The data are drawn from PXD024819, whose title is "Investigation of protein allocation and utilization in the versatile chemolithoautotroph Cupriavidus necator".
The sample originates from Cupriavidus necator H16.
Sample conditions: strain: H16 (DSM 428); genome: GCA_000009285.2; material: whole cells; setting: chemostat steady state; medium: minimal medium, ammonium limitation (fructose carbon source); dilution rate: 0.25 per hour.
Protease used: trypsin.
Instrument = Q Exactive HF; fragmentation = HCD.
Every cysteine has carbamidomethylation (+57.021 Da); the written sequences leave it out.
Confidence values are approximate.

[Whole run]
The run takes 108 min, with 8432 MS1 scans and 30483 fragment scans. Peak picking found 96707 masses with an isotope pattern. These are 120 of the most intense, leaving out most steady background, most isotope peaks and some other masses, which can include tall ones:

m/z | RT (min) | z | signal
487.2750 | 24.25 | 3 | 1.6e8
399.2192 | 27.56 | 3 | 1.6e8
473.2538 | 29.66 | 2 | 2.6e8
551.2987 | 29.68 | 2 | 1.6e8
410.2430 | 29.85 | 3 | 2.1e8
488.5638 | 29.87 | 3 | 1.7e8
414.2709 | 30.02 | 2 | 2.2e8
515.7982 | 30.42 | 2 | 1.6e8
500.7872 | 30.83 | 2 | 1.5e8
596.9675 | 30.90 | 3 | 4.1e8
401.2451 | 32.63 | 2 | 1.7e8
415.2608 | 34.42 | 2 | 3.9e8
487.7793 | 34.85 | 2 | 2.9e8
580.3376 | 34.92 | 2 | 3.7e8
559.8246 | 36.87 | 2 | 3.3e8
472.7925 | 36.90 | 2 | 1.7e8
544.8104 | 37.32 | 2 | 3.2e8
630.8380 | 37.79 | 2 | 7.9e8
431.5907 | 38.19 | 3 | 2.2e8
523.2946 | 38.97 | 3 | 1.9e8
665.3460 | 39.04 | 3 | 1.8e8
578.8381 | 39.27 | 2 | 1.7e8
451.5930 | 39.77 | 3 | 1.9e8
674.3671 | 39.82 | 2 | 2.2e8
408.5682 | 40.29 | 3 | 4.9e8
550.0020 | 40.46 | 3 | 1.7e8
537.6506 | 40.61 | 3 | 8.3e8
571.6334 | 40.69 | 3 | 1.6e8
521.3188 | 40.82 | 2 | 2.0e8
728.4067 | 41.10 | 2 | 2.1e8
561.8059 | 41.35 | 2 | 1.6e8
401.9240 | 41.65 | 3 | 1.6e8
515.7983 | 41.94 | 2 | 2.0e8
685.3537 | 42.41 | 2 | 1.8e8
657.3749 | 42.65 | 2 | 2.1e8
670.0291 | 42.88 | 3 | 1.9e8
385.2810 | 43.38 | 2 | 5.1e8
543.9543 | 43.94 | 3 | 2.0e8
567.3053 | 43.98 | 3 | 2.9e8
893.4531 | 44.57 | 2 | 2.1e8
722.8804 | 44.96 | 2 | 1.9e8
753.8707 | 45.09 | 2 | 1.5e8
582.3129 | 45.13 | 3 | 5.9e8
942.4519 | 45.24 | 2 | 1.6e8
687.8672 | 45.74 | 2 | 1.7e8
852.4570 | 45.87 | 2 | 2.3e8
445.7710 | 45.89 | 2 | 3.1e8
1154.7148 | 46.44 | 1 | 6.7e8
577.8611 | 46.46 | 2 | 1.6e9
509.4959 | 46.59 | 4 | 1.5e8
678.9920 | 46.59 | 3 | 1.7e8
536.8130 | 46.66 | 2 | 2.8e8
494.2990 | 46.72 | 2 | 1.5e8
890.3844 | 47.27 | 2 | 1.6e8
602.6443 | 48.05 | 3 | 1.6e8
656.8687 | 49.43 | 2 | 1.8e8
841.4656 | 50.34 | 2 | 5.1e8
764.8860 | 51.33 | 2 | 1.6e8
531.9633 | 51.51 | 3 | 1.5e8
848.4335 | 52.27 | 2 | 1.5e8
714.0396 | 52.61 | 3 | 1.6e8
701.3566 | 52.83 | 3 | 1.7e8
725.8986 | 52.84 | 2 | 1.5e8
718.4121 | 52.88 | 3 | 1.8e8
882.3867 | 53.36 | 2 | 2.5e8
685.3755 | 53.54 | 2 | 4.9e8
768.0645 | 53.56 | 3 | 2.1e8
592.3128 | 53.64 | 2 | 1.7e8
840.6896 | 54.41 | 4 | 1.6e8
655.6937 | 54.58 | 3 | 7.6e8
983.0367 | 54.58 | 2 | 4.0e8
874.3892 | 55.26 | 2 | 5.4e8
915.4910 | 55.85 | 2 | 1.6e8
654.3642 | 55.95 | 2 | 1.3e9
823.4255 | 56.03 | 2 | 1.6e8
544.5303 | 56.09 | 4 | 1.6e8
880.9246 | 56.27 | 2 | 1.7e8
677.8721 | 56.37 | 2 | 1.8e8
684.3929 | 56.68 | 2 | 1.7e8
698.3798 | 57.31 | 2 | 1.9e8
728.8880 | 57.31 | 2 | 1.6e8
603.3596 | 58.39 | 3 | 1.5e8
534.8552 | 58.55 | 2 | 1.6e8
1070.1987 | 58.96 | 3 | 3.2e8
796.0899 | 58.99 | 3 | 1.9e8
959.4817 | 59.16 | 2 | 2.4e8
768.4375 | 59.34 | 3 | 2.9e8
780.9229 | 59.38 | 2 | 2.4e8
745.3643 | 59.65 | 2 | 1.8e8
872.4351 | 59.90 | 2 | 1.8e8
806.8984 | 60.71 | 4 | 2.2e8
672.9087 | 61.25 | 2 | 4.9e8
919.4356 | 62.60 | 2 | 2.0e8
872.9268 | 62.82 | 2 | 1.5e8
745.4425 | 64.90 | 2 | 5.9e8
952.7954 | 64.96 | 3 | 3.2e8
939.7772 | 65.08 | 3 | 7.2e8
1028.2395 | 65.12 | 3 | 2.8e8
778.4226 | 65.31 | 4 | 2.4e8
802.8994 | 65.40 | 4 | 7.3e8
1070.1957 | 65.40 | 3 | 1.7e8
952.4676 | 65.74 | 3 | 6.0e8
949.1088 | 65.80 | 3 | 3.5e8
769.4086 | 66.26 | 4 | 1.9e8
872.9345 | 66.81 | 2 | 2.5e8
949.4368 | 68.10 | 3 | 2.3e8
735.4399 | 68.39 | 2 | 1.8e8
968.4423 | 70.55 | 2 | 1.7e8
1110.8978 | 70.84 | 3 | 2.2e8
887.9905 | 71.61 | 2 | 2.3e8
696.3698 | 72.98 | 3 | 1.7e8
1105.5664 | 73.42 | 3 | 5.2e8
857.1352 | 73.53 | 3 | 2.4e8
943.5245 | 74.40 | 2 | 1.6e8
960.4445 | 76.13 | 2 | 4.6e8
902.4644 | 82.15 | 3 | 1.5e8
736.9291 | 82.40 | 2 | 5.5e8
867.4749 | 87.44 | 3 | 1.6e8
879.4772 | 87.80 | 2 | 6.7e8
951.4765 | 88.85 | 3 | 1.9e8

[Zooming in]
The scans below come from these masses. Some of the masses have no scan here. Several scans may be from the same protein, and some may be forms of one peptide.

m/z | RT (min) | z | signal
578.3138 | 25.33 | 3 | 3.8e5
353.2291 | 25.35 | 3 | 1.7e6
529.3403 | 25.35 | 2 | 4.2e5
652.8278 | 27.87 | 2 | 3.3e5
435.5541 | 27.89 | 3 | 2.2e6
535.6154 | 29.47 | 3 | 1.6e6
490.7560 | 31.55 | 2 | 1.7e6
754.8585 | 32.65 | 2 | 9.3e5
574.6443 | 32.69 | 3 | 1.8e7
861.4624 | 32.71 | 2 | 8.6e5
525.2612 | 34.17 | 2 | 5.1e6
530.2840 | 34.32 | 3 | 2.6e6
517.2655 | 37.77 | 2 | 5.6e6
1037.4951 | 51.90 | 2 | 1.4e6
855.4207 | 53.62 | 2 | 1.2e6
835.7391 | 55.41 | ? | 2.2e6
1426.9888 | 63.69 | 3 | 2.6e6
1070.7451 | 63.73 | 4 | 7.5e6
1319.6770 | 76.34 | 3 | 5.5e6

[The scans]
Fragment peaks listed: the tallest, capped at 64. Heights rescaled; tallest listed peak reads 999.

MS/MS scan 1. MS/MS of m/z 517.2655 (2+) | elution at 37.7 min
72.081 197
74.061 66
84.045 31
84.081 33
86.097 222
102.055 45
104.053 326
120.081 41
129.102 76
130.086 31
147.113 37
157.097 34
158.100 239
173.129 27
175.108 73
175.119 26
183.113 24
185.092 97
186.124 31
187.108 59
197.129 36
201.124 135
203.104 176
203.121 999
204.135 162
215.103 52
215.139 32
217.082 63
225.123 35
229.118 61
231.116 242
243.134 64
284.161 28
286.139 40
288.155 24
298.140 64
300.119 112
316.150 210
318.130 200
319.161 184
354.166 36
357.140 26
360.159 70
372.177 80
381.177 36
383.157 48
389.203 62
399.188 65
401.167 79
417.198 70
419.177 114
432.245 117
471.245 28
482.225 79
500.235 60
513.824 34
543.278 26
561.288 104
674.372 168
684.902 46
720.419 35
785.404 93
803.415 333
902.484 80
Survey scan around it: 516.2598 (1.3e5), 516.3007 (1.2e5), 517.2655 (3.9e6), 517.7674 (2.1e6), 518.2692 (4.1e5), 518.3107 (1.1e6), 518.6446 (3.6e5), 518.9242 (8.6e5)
Possible sequences:
1. MVELEIDGK, probability 99%
Protein: NADH-quinone oxidoreductase (nuoG, Q0KCS4)
Fragment matches: y1 147.113, y2 204.135, y3 319.161, y4 432.245, y5 561.288, y6 674.372, y7 803.415, y8 902.484, b2 231.116, b3 360.159, y1-H2O 129.102, y1-NH3 130.086, y2-H2O 186.124, y2-NH3 187.108, y5-H2O 543.278, y7-H2O 785.404, a2 203.121, int. VE-CO 201.124, int. EL-CO 215.139, int. EL-H2O 225.123, int. VE 229.118, int. EL 243.134, int. IDG 286.139, int. ELE-H2O 354.166, int. ELE 372.177, int. VELE 471.245, imm V 72.081, imm E-H2O 84.045, imm K-NH3 84.081, imm L/I 86.097, imm E 102.055, imm M 104.053

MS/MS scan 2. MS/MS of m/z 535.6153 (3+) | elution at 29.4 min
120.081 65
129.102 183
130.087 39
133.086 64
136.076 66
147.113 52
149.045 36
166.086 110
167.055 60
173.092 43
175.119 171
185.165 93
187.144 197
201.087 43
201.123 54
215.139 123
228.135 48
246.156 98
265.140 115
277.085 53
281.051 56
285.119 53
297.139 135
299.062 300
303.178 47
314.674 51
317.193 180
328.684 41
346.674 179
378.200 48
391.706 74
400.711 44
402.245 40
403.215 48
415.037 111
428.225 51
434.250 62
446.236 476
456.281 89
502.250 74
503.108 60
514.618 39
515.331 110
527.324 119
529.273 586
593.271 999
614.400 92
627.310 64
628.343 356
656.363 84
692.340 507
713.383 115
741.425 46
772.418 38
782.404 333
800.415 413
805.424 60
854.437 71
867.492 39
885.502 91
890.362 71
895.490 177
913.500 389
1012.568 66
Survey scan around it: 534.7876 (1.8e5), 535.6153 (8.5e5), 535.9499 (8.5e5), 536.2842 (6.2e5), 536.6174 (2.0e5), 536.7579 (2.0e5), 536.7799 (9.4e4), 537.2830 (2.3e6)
Possible sequences:
1. KVEVAEGSLVM[+15.9949]EAAR, probability 99%
Protein: NADH-quinone oxidoreductase (nuoG, Q0KCS4)
Fragment matches: y1 175.119, y2 246.156, y3 317.193, y4 446.236, y5 593.271, y5++ 297.139, y6 692.340, y6++ 346.674, y7 805.424, y7++ 403.215, b4 456.281, b5 527.324, b6 656.363, b6++ 328.684, b7 713.383, b8 800.415, b8++ 400.711, b9 913.500, b10 1012.568, y4-H2O 428.225, y5-CH4SO 529.273, y5-CH4SO++ 265.140, y6-CH4SO 628.343, y6-CH4SO++ 314.674, y7-CH4SO 741.425, b8-H2O 782.404, b8-H2O++ 391.706, b9-H2O 895.490, a8 772.418, a9 885.502, int. AE-CO 173.092, int. AE 201.087, int. SL 201.123, int. M[+15.9949]E 277.085

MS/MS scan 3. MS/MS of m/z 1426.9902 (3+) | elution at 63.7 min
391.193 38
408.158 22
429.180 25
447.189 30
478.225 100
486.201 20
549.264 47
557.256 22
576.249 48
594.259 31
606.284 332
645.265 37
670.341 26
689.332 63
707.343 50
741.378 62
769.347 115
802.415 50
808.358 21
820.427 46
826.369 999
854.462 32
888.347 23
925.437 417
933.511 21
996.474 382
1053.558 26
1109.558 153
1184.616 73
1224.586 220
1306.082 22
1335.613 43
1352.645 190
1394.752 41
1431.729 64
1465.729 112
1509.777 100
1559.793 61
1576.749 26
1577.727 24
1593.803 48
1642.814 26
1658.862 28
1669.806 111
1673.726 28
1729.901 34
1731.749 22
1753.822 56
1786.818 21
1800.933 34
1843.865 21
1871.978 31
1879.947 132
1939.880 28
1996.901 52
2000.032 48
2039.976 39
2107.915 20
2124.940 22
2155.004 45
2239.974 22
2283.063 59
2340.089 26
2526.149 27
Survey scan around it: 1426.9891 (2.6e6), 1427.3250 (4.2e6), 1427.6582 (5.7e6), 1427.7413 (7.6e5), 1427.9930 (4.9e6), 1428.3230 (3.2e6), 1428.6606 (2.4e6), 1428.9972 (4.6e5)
Possible sequences:
1. SVMEFLLINHPLDCPICDQGGECQLQDLAVGYGASESR, probability 99%
Protein: NADH-quinone oxidoreductase (nuoG, Q0KCS4)
Fragment matches: y3 391.193, y4 478.225, y5 549.264, y6 606.284, y7 769.347, y8 826.369, y9 925.437, y10 996.474, y11 1109.558, y12 1224.586, y13 1352.645, y14 1465.729, y16 1753.822, y18 1939.880, y19 1996.901, y21 2239.974, y30++ 1673.726, y32++ 1786.818, b4 447.189, b5 594.259, b6 707.343, b7 820.427, b8 933.511, b10 1184.616, b12 1394.752, b13 1509.777, b14 1669.806, b16 1879.947, b17 2039.976, b18 2155.004, b19 2283.063, b20 2340.089, b22 2526.149, y8-H2O 808.358, y13-NH3 1335.613, y15-NH3 1576.749, b4-H2O 429.180, b5-H2O 576.249, b6-H2O 689.332, b7-H2O 802.415, int. MEF 408.158, int. PLDC 486.201

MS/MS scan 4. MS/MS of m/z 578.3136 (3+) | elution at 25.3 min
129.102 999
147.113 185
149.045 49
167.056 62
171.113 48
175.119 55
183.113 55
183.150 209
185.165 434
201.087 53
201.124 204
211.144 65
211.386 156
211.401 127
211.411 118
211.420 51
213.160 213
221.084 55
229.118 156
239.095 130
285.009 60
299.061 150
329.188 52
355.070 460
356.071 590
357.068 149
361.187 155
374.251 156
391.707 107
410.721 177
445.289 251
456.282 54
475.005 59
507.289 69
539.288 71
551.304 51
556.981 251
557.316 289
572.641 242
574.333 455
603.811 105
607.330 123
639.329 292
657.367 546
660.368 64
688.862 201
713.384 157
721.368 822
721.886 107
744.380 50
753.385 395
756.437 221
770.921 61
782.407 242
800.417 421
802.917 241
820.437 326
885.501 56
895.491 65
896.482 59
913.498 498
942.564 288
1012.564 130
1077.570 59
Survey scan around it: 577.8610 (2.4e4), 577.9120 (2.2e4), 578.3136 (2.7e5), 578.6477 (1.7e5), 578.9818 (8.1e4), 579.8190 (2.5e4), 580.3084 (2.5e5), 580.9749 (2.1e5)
Compared with scan 2, this peptide measures about 128.09 Da heavier. Shared peaks include that scan's b4, b7, b8, b9 and b10. Shifted by that mass, divided by the ion's charge: scan 2's y2 to 374.251 (y3 here), y3 to 445.289 (y4 here), y4 to 574.333 (y5 here), y5 to 721.368 (y6 here), y5++ to 361.187 (y6++ here).
Possible sequences:
1. KVEVAEGSLVM[+15.9949]EAARK, probability 99%
Protein: NADH-quinone oxidoreductase (nuoG, Q0KCS4)
Fragment matches: y1 147.113, y3 374.251, y4 445.289, y5 574.333, y6 721.368, y6++ 361.187, y7 820.437, y7++ 410.721, y10 1077.570, y10++ 539.288, y11++ 603.811, y12++ 639.329, y13++ 688.862, y14++ 753.385, y15++ 802.917, b4 456.282, b7 713.384, b8 800.417, b9 913.498, b10 1012.564, y1-H2O 129.102, y6-CH4SO 657.367, y6-CH4SO++ 329.188, y7-CH4SO 756.437, y10-CH4SO++ 507.289, y12-CH4SO++ 607.330, y14-H2O++ 744.380, y15-CH4SO++ 770.921, b2-NH3 211.144, b8-H2O 782.407, b8-H2O++ 391.707, b9-H2O 895.491, a9 885.501, prec-CH4SO+++ 556.981, prec-NH3+++ 572.641, int. VA 171.113, int. SL-H2O 183.113, int. LV-CO 185.165, int. AE 201.087, int. SL 201.124, int. LV 213.160, int. VE 229.118, prec-CH4SO+++ isotope 557.316

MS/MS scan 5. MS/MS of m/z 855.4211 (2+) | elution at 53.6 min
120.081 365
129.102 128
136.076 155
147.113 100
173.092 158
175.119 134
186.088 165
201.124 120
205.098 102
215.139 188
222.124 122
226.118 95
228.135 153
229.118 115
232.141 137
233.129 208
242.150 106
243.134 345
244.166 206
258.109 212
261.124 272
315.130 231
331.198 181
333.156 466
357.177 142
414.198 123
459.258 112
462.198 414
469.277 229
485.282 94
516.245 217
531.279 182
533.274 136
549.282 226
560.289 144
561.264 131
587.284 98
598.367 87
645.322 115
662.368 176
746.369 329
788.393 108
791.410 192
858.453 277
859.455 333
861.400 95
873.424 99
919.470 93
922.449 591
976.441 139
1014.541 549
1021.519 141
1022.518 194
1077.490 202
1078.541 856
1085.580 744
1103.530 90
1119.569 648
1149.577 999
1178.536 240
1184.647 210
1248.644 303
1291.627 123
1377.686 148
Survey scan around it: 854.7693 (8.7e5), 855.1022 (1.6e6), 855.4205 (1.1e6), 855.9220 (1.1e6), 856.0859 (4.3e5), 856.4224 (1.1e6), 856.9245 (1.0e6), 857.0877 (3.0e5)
Possible sequences:
1. FGQEVAGVMELGM[+15.9949]LGR, probability 99%
Protein: NADH-quinone oxidoreductase (nuoG, Q0KCS4)
Fragment matches: y1 175.119, y2 232.141, y5 549.282, y6 662.368, y7 791.410, y8 922.449, y9 1021.519, y10 1078.541, y11 1149.577, y12 1248.644, y13 1377.686, b2 205.098, b3 333.156, b4 462.198, b5 561.264, b8 788.393, y5-CH4SO 485.282, y6-CH4SO 598.367, y8-CH4SO 858.453, y10-CH4SO 1014.541, y11-CH4SO 1085.580, y12-CH4SO 1184.647, a5 533.274, int. VAG 228.135, int. GQE 315.130, int. QEV 357.177, int. GQEV 414.198, imm F 120.081
Probably co-isolated: IELSSSQQTEINLPYITADASGPK, charge 3, m/z 854.77; its peaks: y1 147.113, b2 243.134, y2 244.166, y5 459.258, y7 645.322, y8 746.369, y9 859.455, y10 1022.518, b10 1103.530, y11 1119.569

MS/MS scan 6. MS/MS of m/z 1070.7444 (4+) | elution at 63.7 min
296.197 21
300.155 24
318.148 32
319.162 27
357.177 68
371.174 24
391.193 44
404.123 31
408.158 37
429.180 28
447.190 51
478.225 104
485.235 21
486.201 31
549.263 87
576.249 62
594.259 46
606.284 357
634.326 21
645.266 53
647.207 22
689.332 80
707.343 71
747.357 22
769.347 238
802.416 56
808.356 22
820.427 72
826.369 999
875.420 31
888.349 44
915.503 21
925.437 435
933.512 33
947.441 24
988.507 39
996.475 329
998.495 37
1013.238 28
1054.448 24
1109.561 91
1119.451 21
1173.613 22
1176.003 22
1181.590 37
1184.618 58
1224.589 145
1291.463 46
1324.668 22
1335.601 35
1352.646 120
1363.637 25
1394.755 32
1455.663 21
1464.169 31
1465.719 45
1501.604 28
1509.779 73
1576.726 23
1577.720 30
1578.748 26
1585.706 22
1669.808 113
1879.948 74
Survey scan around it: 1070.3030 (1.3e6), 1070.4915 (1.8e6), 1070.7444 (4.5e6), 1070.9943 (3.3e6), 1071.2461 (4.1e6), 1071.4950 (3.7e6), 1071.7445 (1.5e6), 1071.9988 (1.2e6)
Possible sequences:
1. SVMEFLLINHPLDCPICDQGGECQLQDLAVGYGASESR selected as M+1, probability 99%
Protein: NADH-quinone oxidoreductase (nuoG, Q0KCS4)
Fragment matches: y3 391.193, y4 478.225, y5 549.263, y6 606.284, y7 769.347, y8 826.369, y9 925.437, y10 996.475, y11 1109.561, y12 1224.589, y13 1352.646, y14 1465.719, b3 318.148, b4 447.190, b5 594.259, b6 707.343, b7 820.427, b8 933.512, b10 1184.618, b12 1394.755, b13 1509.779, b14 1669.808, b16 1879.948, b25++ 1464.169, b27++ 1585.706, y8-H2O 808.356, b4-H2O 429.180, b5-H2O 576.249, b6-H2O 689.332, b7-H2O 802.416, b8-H2O 915.503, b15-NH3++ 875.420, b25-NH3++ 1455.663, int. DLA 300.155, int. LQD 357.177, int. CPI 371.174, int. CDQ 404.123, int. MEF 408.158, int. QLQD 485.235, int. PLDC 486.201

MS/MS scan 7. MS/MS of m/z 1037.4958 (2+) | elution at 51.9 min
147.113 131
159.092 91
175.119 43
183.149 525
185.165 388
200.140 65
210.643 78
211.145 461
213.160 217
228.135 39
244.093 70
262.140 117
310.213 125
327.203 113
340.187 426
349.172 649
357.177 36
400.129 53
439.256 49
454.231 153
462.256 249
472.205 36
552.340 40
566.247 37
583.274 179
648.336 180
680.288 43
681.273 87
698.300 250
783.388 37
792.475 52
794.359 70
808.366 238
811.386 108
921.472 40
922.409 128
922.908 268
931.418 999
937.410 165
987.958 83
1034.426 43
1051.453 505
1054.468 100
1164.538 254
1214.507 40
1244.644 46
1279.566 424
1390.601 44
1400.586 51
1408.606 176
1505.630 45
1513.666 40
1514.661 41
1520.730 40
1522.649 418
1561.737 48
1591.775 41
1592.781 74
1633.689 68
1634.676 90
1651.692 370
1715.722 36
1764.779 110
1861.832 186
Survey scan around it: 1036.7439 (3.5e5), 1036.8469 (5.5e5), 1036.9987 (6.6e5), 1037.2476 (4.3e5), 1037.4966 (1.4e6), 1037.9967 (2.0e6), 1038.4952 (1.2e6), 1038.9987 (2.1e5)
Possible sequences:
1. VLPLENEDINECWISDK, probability 99%
Protein: NADH-quinone oxidoreductase (nuoG, Q0KCS4)
Fragment matches: y1 147.113, y2 262.140, y3 349.172, y4 462.256, y5 648.336, y6 808.366, y7 937.410, y8 1051.453, y9 1164.538, y10 1279.566, y11 1408.606, y12 1522.649, y13 1651.692, y14 1764.779, y15 1861.832, y15++ 931.418, y16++ 987.958, b2 213.160, b3 310.213, b5 552.340, y8-NH3 1034.426, y11-H2O 1390.601, y12-NH3 1505.630, y13-H2O 1633.689, y13-NH3 1634.676, y15-H2O++ 922.409, y15-NH3++ 922.908, a2 185.165, int. LP-CO 183.149, int. IN-CO 200.140, int. LP 211.145, int. IN 228.135, int. EN 244.093, int. PLE 340.187, int. LEN 357.177, int. PLEN 454.231, int. NEDI 472.205, int. PLENE 583.274, int. PLENED 698.300, imm W 159.092

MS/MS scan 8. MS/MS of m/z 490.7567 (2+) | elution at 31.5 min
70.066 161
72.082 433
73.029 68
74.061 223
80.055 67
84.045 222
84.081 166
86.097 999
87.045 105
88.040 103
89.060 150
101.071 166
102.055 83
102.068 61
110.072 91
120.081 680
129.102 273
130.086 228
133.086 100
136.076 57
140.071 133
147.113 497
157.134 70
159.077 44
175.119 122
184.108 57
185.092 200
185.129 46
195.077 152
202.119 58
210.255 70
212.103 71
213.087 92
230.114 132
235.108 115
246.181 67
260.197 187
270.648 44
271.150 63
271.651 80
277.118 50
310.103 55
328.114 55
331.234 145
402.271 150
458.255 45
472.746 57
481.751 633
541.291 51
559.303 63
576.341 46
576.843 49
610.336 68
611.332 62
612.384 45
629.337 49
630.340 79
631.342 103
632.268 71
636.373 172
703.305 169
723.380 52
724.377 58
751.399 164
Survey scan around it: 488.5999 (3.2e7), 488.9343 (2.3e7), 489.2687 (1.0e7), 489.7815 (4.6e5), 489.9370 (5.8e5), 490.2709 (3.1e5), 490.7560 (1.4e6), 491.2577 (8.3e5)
Possible sequences:
1. QTDFSAALK, probability 99%
Protein: NADH-quinone oxidoreductase (nuoG, Q0KCS4)
Fragment matches: y1 147.113, y2 260.197, y3 331.234, y4 402.271, y6 636.373, y7 751.399, b2 230.114, y1-H2O 129.102, y1-NH3 130.086, b2-H2O 212.103, b2-NH3 213.087, b3-NH3 328.114, b6-H2O 632.268, b7-H2O 703.305, a1 101.071, a2 202.119, prec-H2O++ 481.751, int. AL-CO 157.134, int. SA 159.077, int. AL 185.129, int. FS 235.108, imm T 74.061, imm Q-NH3 84.045, imm K-NH3 84.081, imm L/I 86.097, imm D 88.040, imm F 120.081

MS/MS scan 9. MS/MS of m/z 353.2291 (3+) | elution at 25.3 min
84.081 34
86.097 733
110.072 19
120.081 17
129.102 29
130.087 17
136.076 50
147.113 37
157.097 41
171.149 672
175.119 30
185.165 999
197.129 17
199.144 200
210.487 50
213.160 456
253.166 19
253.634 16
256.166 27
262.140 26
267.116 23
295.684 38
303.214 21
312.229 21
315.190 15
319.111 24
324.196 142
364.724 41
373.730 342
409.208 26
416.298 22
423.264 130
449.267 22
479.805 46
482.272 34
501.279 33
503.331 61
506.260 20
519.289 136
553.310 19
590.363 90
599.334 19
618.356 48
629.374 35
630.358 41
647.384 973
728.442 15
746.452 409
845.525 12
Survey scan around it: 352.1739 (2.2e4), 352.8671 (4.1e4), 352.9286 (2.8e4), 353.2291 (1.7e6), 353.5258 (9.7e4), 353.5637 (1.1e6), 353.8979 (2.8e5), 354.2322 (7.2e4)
Possible sequences:
1. VLVVGSSLRK, probability 99%
Protein: NADH-quinone oxidoreductase (nuoG, Q0KCS4)
Fragment matches: y1 147.113, y2 303.214, y3 416.298, y4 503.331, y5 590.363, y5++ 295.684, y6 647.384, y6++ 324.196, y7 746.452, y7++ 373.730, y8 845.525, y8++ 423.264, y9++ 479.805, b2 213.160, b3 312.229, y1-H2O 129.102, y1-NH3 130.087, y6-H2O 629.374, y6-NH3 630.358, y6-H2O++ 315.190, y7-H2O 728.442, y7-H2O++ 364.724, a2 185.165, int. VG 157.097, int. VV-CO 171.149, int. VV 199.144, int. VVG 256.166, imm K-NH3 84.081, imm L/I 86.097

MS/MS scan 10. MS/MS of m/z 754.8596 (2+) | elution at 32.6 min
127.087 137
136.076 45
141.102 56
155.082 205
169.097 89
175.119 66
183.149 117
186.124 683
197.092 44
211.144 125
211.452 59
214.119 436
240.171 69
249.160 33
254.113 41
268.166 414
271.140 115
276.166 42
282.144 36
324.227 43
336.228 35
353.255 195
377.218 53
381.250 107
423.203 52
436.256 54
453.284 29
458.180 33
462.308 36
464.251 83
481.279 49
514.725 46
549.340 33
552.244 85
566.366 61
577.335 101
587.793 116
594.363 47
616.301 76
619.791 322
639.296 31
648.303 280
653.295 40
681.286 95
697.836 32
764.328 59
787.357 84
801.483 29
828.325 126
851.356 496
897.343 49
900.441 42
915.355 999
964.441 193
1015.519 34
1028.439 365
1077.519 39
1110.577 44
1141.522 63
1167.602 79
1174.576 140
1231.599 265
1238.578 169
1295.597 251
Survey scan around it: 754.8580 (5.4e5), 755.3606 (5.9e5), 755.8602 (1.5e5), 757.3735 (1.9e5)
Possible sequences:
1. NVGPLISM[+15.9949]EEM[+15.9949]TR, probability 99%
Protein: NADH-quinone oxidoreductase (nuoG, Q0KCS4)
Fragment matches: y1 175.119, y2 276.166, y3 423.203, y4 552.244, y5 681.286, y6 828.325, y7 915.355, y7++ 458.180, y8 1028.439, y8++ 514.725, y9 1141.522, y10 1238.578, y10++ 619.791, y11 1295.597, y11++ 648.303, y12++ 697.836, b2 214.119, b3 271.140, b5 481.279, b6 594.363, y6-CH4SO 764.328, y7-CH4SO 851.356, y7-H2O 897.343, y8-CH4SO 964.441, y9-CH4SO 1077.519, y10-CH4SO 1174.576, y10-CH4SO++ 587.793, y11-CH4SO 1231.599, y11-CH4SO++ 616.301, y11-H2O++ 639.296, b2-NH3 197.092, b3-NH3 254.113, b5-NH3 464.251, b6-NH3 577.335, a2 186.124, a5 453.284, a6 566.366, int. GP-CO 127.087, int. GP 155.082, int. PL-CO 183.149, int. PL 211.144, int. GPL 268.166, int. PLI 324.227, int. GPLI 381.250

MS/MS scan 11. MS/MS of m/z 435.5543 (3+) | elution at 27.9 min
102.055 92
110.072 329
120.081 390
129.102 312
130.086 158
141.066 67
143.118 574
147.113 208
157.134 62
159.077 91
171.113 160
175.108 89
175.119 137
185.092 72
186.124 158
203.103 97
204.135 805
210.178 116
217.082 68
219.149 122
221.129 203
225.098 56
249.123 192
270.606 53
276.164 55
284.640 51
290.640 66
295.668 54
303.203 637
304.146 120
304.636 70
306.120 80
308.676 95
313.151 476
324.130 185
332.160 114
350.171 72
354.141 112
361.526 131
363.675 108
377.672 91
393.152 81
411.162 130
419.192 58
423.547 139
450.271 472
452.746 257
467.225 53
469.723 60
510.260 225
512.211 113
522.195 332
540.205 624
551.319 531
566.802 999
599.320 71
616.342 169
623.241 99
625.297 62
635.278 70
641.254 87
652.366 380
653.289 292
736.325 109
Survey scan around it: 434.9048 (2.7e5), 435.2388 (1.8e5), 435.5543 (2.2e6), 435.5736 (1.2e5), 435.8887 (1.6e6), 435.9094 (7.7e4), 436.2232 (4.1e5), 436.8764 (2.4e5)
Possible sequences:
1. GEHSEITTFVGK, probability 99%
Protein: NADH-quinone oxidoreductase (nuoG, Q0KCS4)
Fragment matches: y1 147.113, y2 204.135, y3 303.203, y4 450.271, y5 551.319, y5++ 276.164, y6 652.366, b3 324.130, b4 411.162, b5 540.205, b5++ 270.606, b6 653.289, b7++ 377.672, y1-H2O 129.102, y1-NH3 130.086, y2-H2O 186.124, b3-H2O 306.120, b4-H2O 393.152, b5-H2O 522.195, b6-H2O 635.278, b7-H2O 736.325, b8-H2O++ 419.192, a2 159.077, a5 512.211, a6 625.297, int. TT-CO 175.108, int. TT-H2O 185.092, int. TT 203.103, int. SE 217.082, int. TF-CO 221.129, int. HS 225.098, int. TF 249.123, int. TTF-H2O 332.160, int. TTF 350.171, int. EHS 354.141, int. HSEI 467.225, imm E 102.055, imm H 110.072, imm F 120.081

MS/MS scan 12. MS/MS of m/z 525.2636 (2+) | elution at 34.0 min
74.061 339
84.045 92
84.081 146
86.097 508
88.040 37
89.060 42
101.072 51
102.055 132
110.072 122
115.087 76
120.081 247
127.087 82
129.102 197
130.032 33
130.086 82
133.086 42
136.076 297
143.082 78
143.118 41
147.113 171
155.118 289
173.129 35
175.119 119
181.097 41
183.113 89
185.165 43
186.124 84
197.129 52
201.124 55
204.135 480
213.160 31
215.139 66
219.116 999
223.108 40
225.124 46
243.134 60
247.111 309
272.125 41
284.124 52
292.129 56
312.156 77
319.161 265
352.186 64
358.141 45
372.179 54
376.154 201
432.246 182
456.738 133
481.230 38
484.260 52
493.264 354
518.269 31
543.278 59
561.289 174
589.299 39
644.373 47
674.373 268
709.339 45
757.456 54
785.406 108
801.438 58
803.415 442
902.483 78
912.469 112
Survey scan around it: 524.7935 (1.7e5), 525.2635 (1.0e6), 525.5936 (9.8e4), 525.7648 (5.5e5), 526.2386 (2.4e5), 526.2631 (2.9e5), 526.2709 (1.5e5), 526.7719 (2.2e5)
Against scan 1, the neutral mass is about 16.00 Da heavier. The peaks in common include scan 1's y1, y2, y3, y4, y5, y6, y7 and y8. Shifted by that mass: scan 1's b2 to 247.111, b3 to 376.154.
Possible sequences:
1. M[+15.9949]VELEIDGK, probability 99%
Protein: NADH-quinone oxidoreductase (nuoG, Q0KCS4)
Fragment matches: y1 147.113, y2 204.135, y3 319.161, y4 432.246, y5 561.289, y6 674.373, y7 803.415, y8 902.483, b2 247.111, b3 376.154, y1-H2O 129.102, y1-NH3 130.086, y2-H2O 186.124, y5-H2O 543.278, y7-H2O 785.406, b2-CH4SO 183.113, b3-CH4SO 312.156, b3-H2O 358.141, a2 219.116, prec-CH4SO++ 493.264, int. EL-CO 215.139, int. EL-H2O 225.124, int. EL 243.134, int. ELE 372.179, imm E-H2O 84.045, imm K-NH3 84.081, imm L/I 86.097, imm D 88.040, imm E 102.055

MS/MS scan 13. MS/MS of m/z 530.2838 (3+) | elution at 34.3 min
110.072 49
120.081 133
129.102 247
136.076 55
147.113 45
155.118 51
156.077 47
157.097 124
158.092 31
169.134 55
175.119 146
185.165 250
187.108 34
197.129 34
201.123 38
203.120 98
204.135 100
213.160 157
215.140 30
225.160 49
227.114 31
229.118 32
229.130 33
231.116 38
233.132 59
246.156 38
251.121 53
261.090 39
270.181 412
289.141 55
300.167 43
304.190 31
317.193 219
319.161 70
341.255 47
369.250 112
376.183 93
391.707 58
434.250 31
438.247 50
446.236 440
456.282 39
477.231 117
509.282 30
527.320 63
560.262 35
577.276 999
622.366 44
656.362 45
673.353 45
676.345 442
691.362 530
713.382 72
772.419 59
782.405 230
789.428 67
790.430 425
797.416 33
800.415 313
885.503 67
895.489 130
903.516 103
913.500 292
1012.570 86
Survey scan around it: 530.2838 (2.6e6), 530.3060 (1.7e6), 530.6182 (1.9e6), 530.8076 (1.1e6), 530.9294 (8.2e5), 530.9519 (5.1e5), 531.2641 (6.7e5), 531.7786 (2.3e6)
Compared with scan 2, the neutral mass is about 15.99 Da lighter. Recurring here: that scan's b7, b8, b9, b10, y1, y2, y3 and y4. Moved by the same mass, divided by the ion's charge: scan 2's y5 to 577.276, y5++ to 289.141, y6 to 676.345, y7 to 789.428.
Possible sequences:
1. KVEVAEGSLVMEAAR, probability 99%
Protein: NADH-quinone oxidoreductase (nuoG, Q0KCS4)
Fragment matches: y1 175.119, y2 246.156, y3 317.193, y4 446.236, y5 577.276, y5++ 289.141, y6 676.345, y7 789.428, b4 456.282, b5 527.320, b6 656.362, b7 713.382, b8 800.415, b9 913.500, b10 1012.570, y1-NH3 158.092, y2-NH3 229.130, y3-NH3 300.167, b8-H2O 782.405, b8-H2O++ 391.707, b9-H2O 895.489, a8 772.419, a9 885.503, int. LV-CO 185.165, int. SL 201.123, int. VM-CO 203.120, int. LV 213.160, int. VE 229.118, int. VM 231.116, int. ME 261.090

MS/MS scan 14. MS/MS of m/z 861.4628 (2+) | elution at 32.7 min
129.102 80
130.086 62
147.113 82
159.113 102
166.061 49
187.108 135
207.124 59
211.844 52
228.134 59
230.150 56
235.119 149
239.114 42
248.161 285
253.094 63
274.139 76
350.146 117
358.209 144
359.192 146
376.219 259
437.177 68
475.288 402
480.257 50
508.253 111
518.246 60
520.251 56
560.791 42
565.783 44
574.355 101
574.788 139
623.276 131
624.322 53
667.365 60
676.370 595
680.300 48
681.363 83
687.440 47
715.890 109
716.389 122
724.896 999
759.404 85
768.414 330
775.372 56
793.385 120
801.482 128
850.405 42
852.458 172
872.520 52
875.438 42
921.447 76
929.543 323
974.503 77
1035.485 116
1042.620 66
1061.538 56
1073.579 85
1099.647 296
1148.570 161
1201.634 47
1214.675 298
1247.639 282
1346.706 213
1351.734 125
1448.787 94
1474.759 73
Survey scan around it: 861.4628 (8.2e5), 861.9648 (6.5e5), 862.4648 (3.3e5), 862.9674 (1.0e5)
Possible sequences:
1. SVSPHDGLGANLVVQTK, probability 99%
Protein: NADH-quinone oxidoreductase (nuoG, Q0KCS4)
Fragment matches: y1 147.113, y2 248.161, y3 376.219, y4 475.288, y5 574.355, y6 687.440, y7 801.482, y8 872.520, y9 929.543, y10 1042.620, y11 1099.647, y12 1214.675, y13 1351.734, y13++ 676.370, y14 1448.787, y14++ 724.896, y15++ 768.414, b2 187.108, b3 274.139, b5 508.253, b6 623.276, b7 680.300, b8 793.385, b9 850.405, b10 921.447, b11 1035.485, b11++ 518.246, b12 1148.570, b12++ 574.788, b13 1247.639, b13++ 624.322, b14 1346.706, b15 1474.759, y1-H2O 129.102, y1-NH3 130.086, y2-H2O 230.150, y3-H2O 358.209, y3-NH3 359.192, y13-H2O++ 667.365, y14-H2O++ 715.890, y14-NH3++ 716.389, y15-H2O++ 759.404, b8-H2O 775.372, b12-H2O++ 565.783, a2 159.113, a5 480.257, prec-H2O++ 852.458, int. PH-CO 207.124, int. NL 228.134, int. PH 235.119, int. HD 253.094, int. PHD 350.146, int. SPHD 437.177, int. PHDGL 520.251

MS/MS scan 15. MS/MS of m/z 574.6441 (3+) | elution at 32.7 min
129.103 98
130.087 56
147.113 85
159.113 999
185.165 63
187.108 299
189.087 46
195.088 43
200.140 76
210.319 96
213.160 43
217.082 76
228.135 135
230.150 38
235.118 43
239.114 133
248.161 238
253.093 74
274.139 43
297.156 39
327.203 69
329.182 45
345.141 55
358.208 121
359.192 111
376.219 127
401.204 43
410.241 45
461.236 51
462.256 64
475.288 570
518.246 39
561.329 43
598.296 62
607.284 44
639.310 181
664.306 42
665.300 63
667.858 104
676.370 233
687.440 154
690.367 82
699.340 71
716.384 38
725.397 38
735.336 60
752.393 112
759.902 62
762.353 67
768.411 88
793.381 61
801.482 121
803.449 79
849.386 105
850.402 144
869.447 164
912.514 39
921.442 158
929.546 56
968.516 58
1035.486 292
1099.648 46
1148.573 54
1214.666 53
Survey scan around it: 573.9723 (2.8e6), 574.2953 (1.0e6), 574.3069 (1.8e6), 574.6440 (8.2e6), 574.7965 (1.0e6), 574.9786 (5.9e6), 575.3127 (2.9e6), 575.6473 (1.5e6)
Same neutral mass as scan 14, in a different charge state and at about the same time. The peaks in common include that scan's y4, y6, y7, y9, y11, y12, y13++ and y15++.
Possible sequences:
1. SVSPHDGLGANLVVQTK, probability 99%
Protein: NADH-quinone oxidoreductase (nuoG, Q0KCS4)
Fragment matches: y1 147.113, y2 248.161, y3 376.219, y4 475.288, y6 687.440, y7 801.482, y9 929.546, y11 1099.648, y12 1214.666, y13++ 676.370, y15++ 768.411, b2 187.108, b3 274.139, b8 793.381, b9 850.402, b10 921.442, b11 1035.486, b11++ 518.246, b12 1148.573, y1-H2O 129.103, y1-NH3 130.087, y2-H2O 230.150, y3-H2O 358.208, y3-NH3 359.192, y9-NH3 912.514, y13-NH3++ 667.858, y14-NH3++ 716.384, y15-NH3++ 759.902, a2 159.113, int. LV-CO 185.165, int. NL-CO 200.140, int. LV 213.160, int. NL 228.135, int. PH 235.118, int. HD 253.093, int. NLV 327.203, int. VQT 329.182
Probably co-isolated: TDQLEVSIDK, charge 2, m/z 574.30; its peaks: b2 217.082, b3 345.141, y4 462.256, y6 690.367, y7 803.449

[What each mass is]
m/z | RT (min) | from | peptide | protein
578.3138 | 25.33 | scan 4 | KVEVAEGSLVM[+15.9949]EAARK | nuoG
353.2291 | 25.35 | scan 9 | VLVVGSSLRK | nuoG
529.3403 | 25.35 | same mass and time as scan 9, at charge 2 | VLVVGSSLRK | nuoG
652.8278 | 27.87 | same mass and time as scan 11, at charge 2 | GEHSEITTFVGK | nuoG
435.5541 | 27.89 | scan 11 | GEHSEITTFVGK | nuoG
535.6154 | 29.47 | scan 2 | KVEVAEGSLVM[+15.9949]EAAR | nuoG
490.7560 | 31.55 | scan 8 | QTDFSAALK | nuoG
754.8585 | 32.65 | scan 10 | NVGPLISM[+15.9949]EEM[+15.9949]TR | nuoG
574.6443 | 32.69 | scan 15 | SVSPHDGLGANLVVQTK | nuoG
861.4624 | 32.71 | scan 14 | SVSPHDGLGANLVVQTK | nuoG
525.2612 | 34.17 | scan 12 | M[+15.9949]VELEIDGK | nuoG
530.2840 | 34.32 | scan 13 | KVEVAEGSLVMEAAR | nuoG
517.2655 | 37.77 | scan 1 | MVELEIDGK | nuoG
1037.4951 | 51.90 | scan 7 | VLPLENEDINECWISDK | nuoG
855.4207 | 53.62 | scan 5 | FGQEVAGVMELGM[+15.9949]LGR | nuoG
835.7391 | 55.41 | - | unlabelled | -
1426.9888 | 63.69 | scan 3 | SVMEFLLINHPLDCPICDQGGECQLQDLAVGYGASESR | nuoG
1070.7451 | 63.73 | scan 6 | SVMEFLLINHPLDCPICDQGGECQLQDLAVGYGASESR selected as M+1 | nuoG
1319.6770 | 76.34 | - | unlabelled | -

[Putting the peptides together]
- Scans 1, 2, 3, 4, 5, 6, 7, 8, 9, 10, 11, 12, 13, 14 and 15: 11 peptides of NADH-quinone oxidoreductase (nuoG, Q0KCS4). These scans cover residues 1-25, 85-122, 134-146, 156-183, 221-237, 244-260, 347-355 and 373-382 of its 788 residues.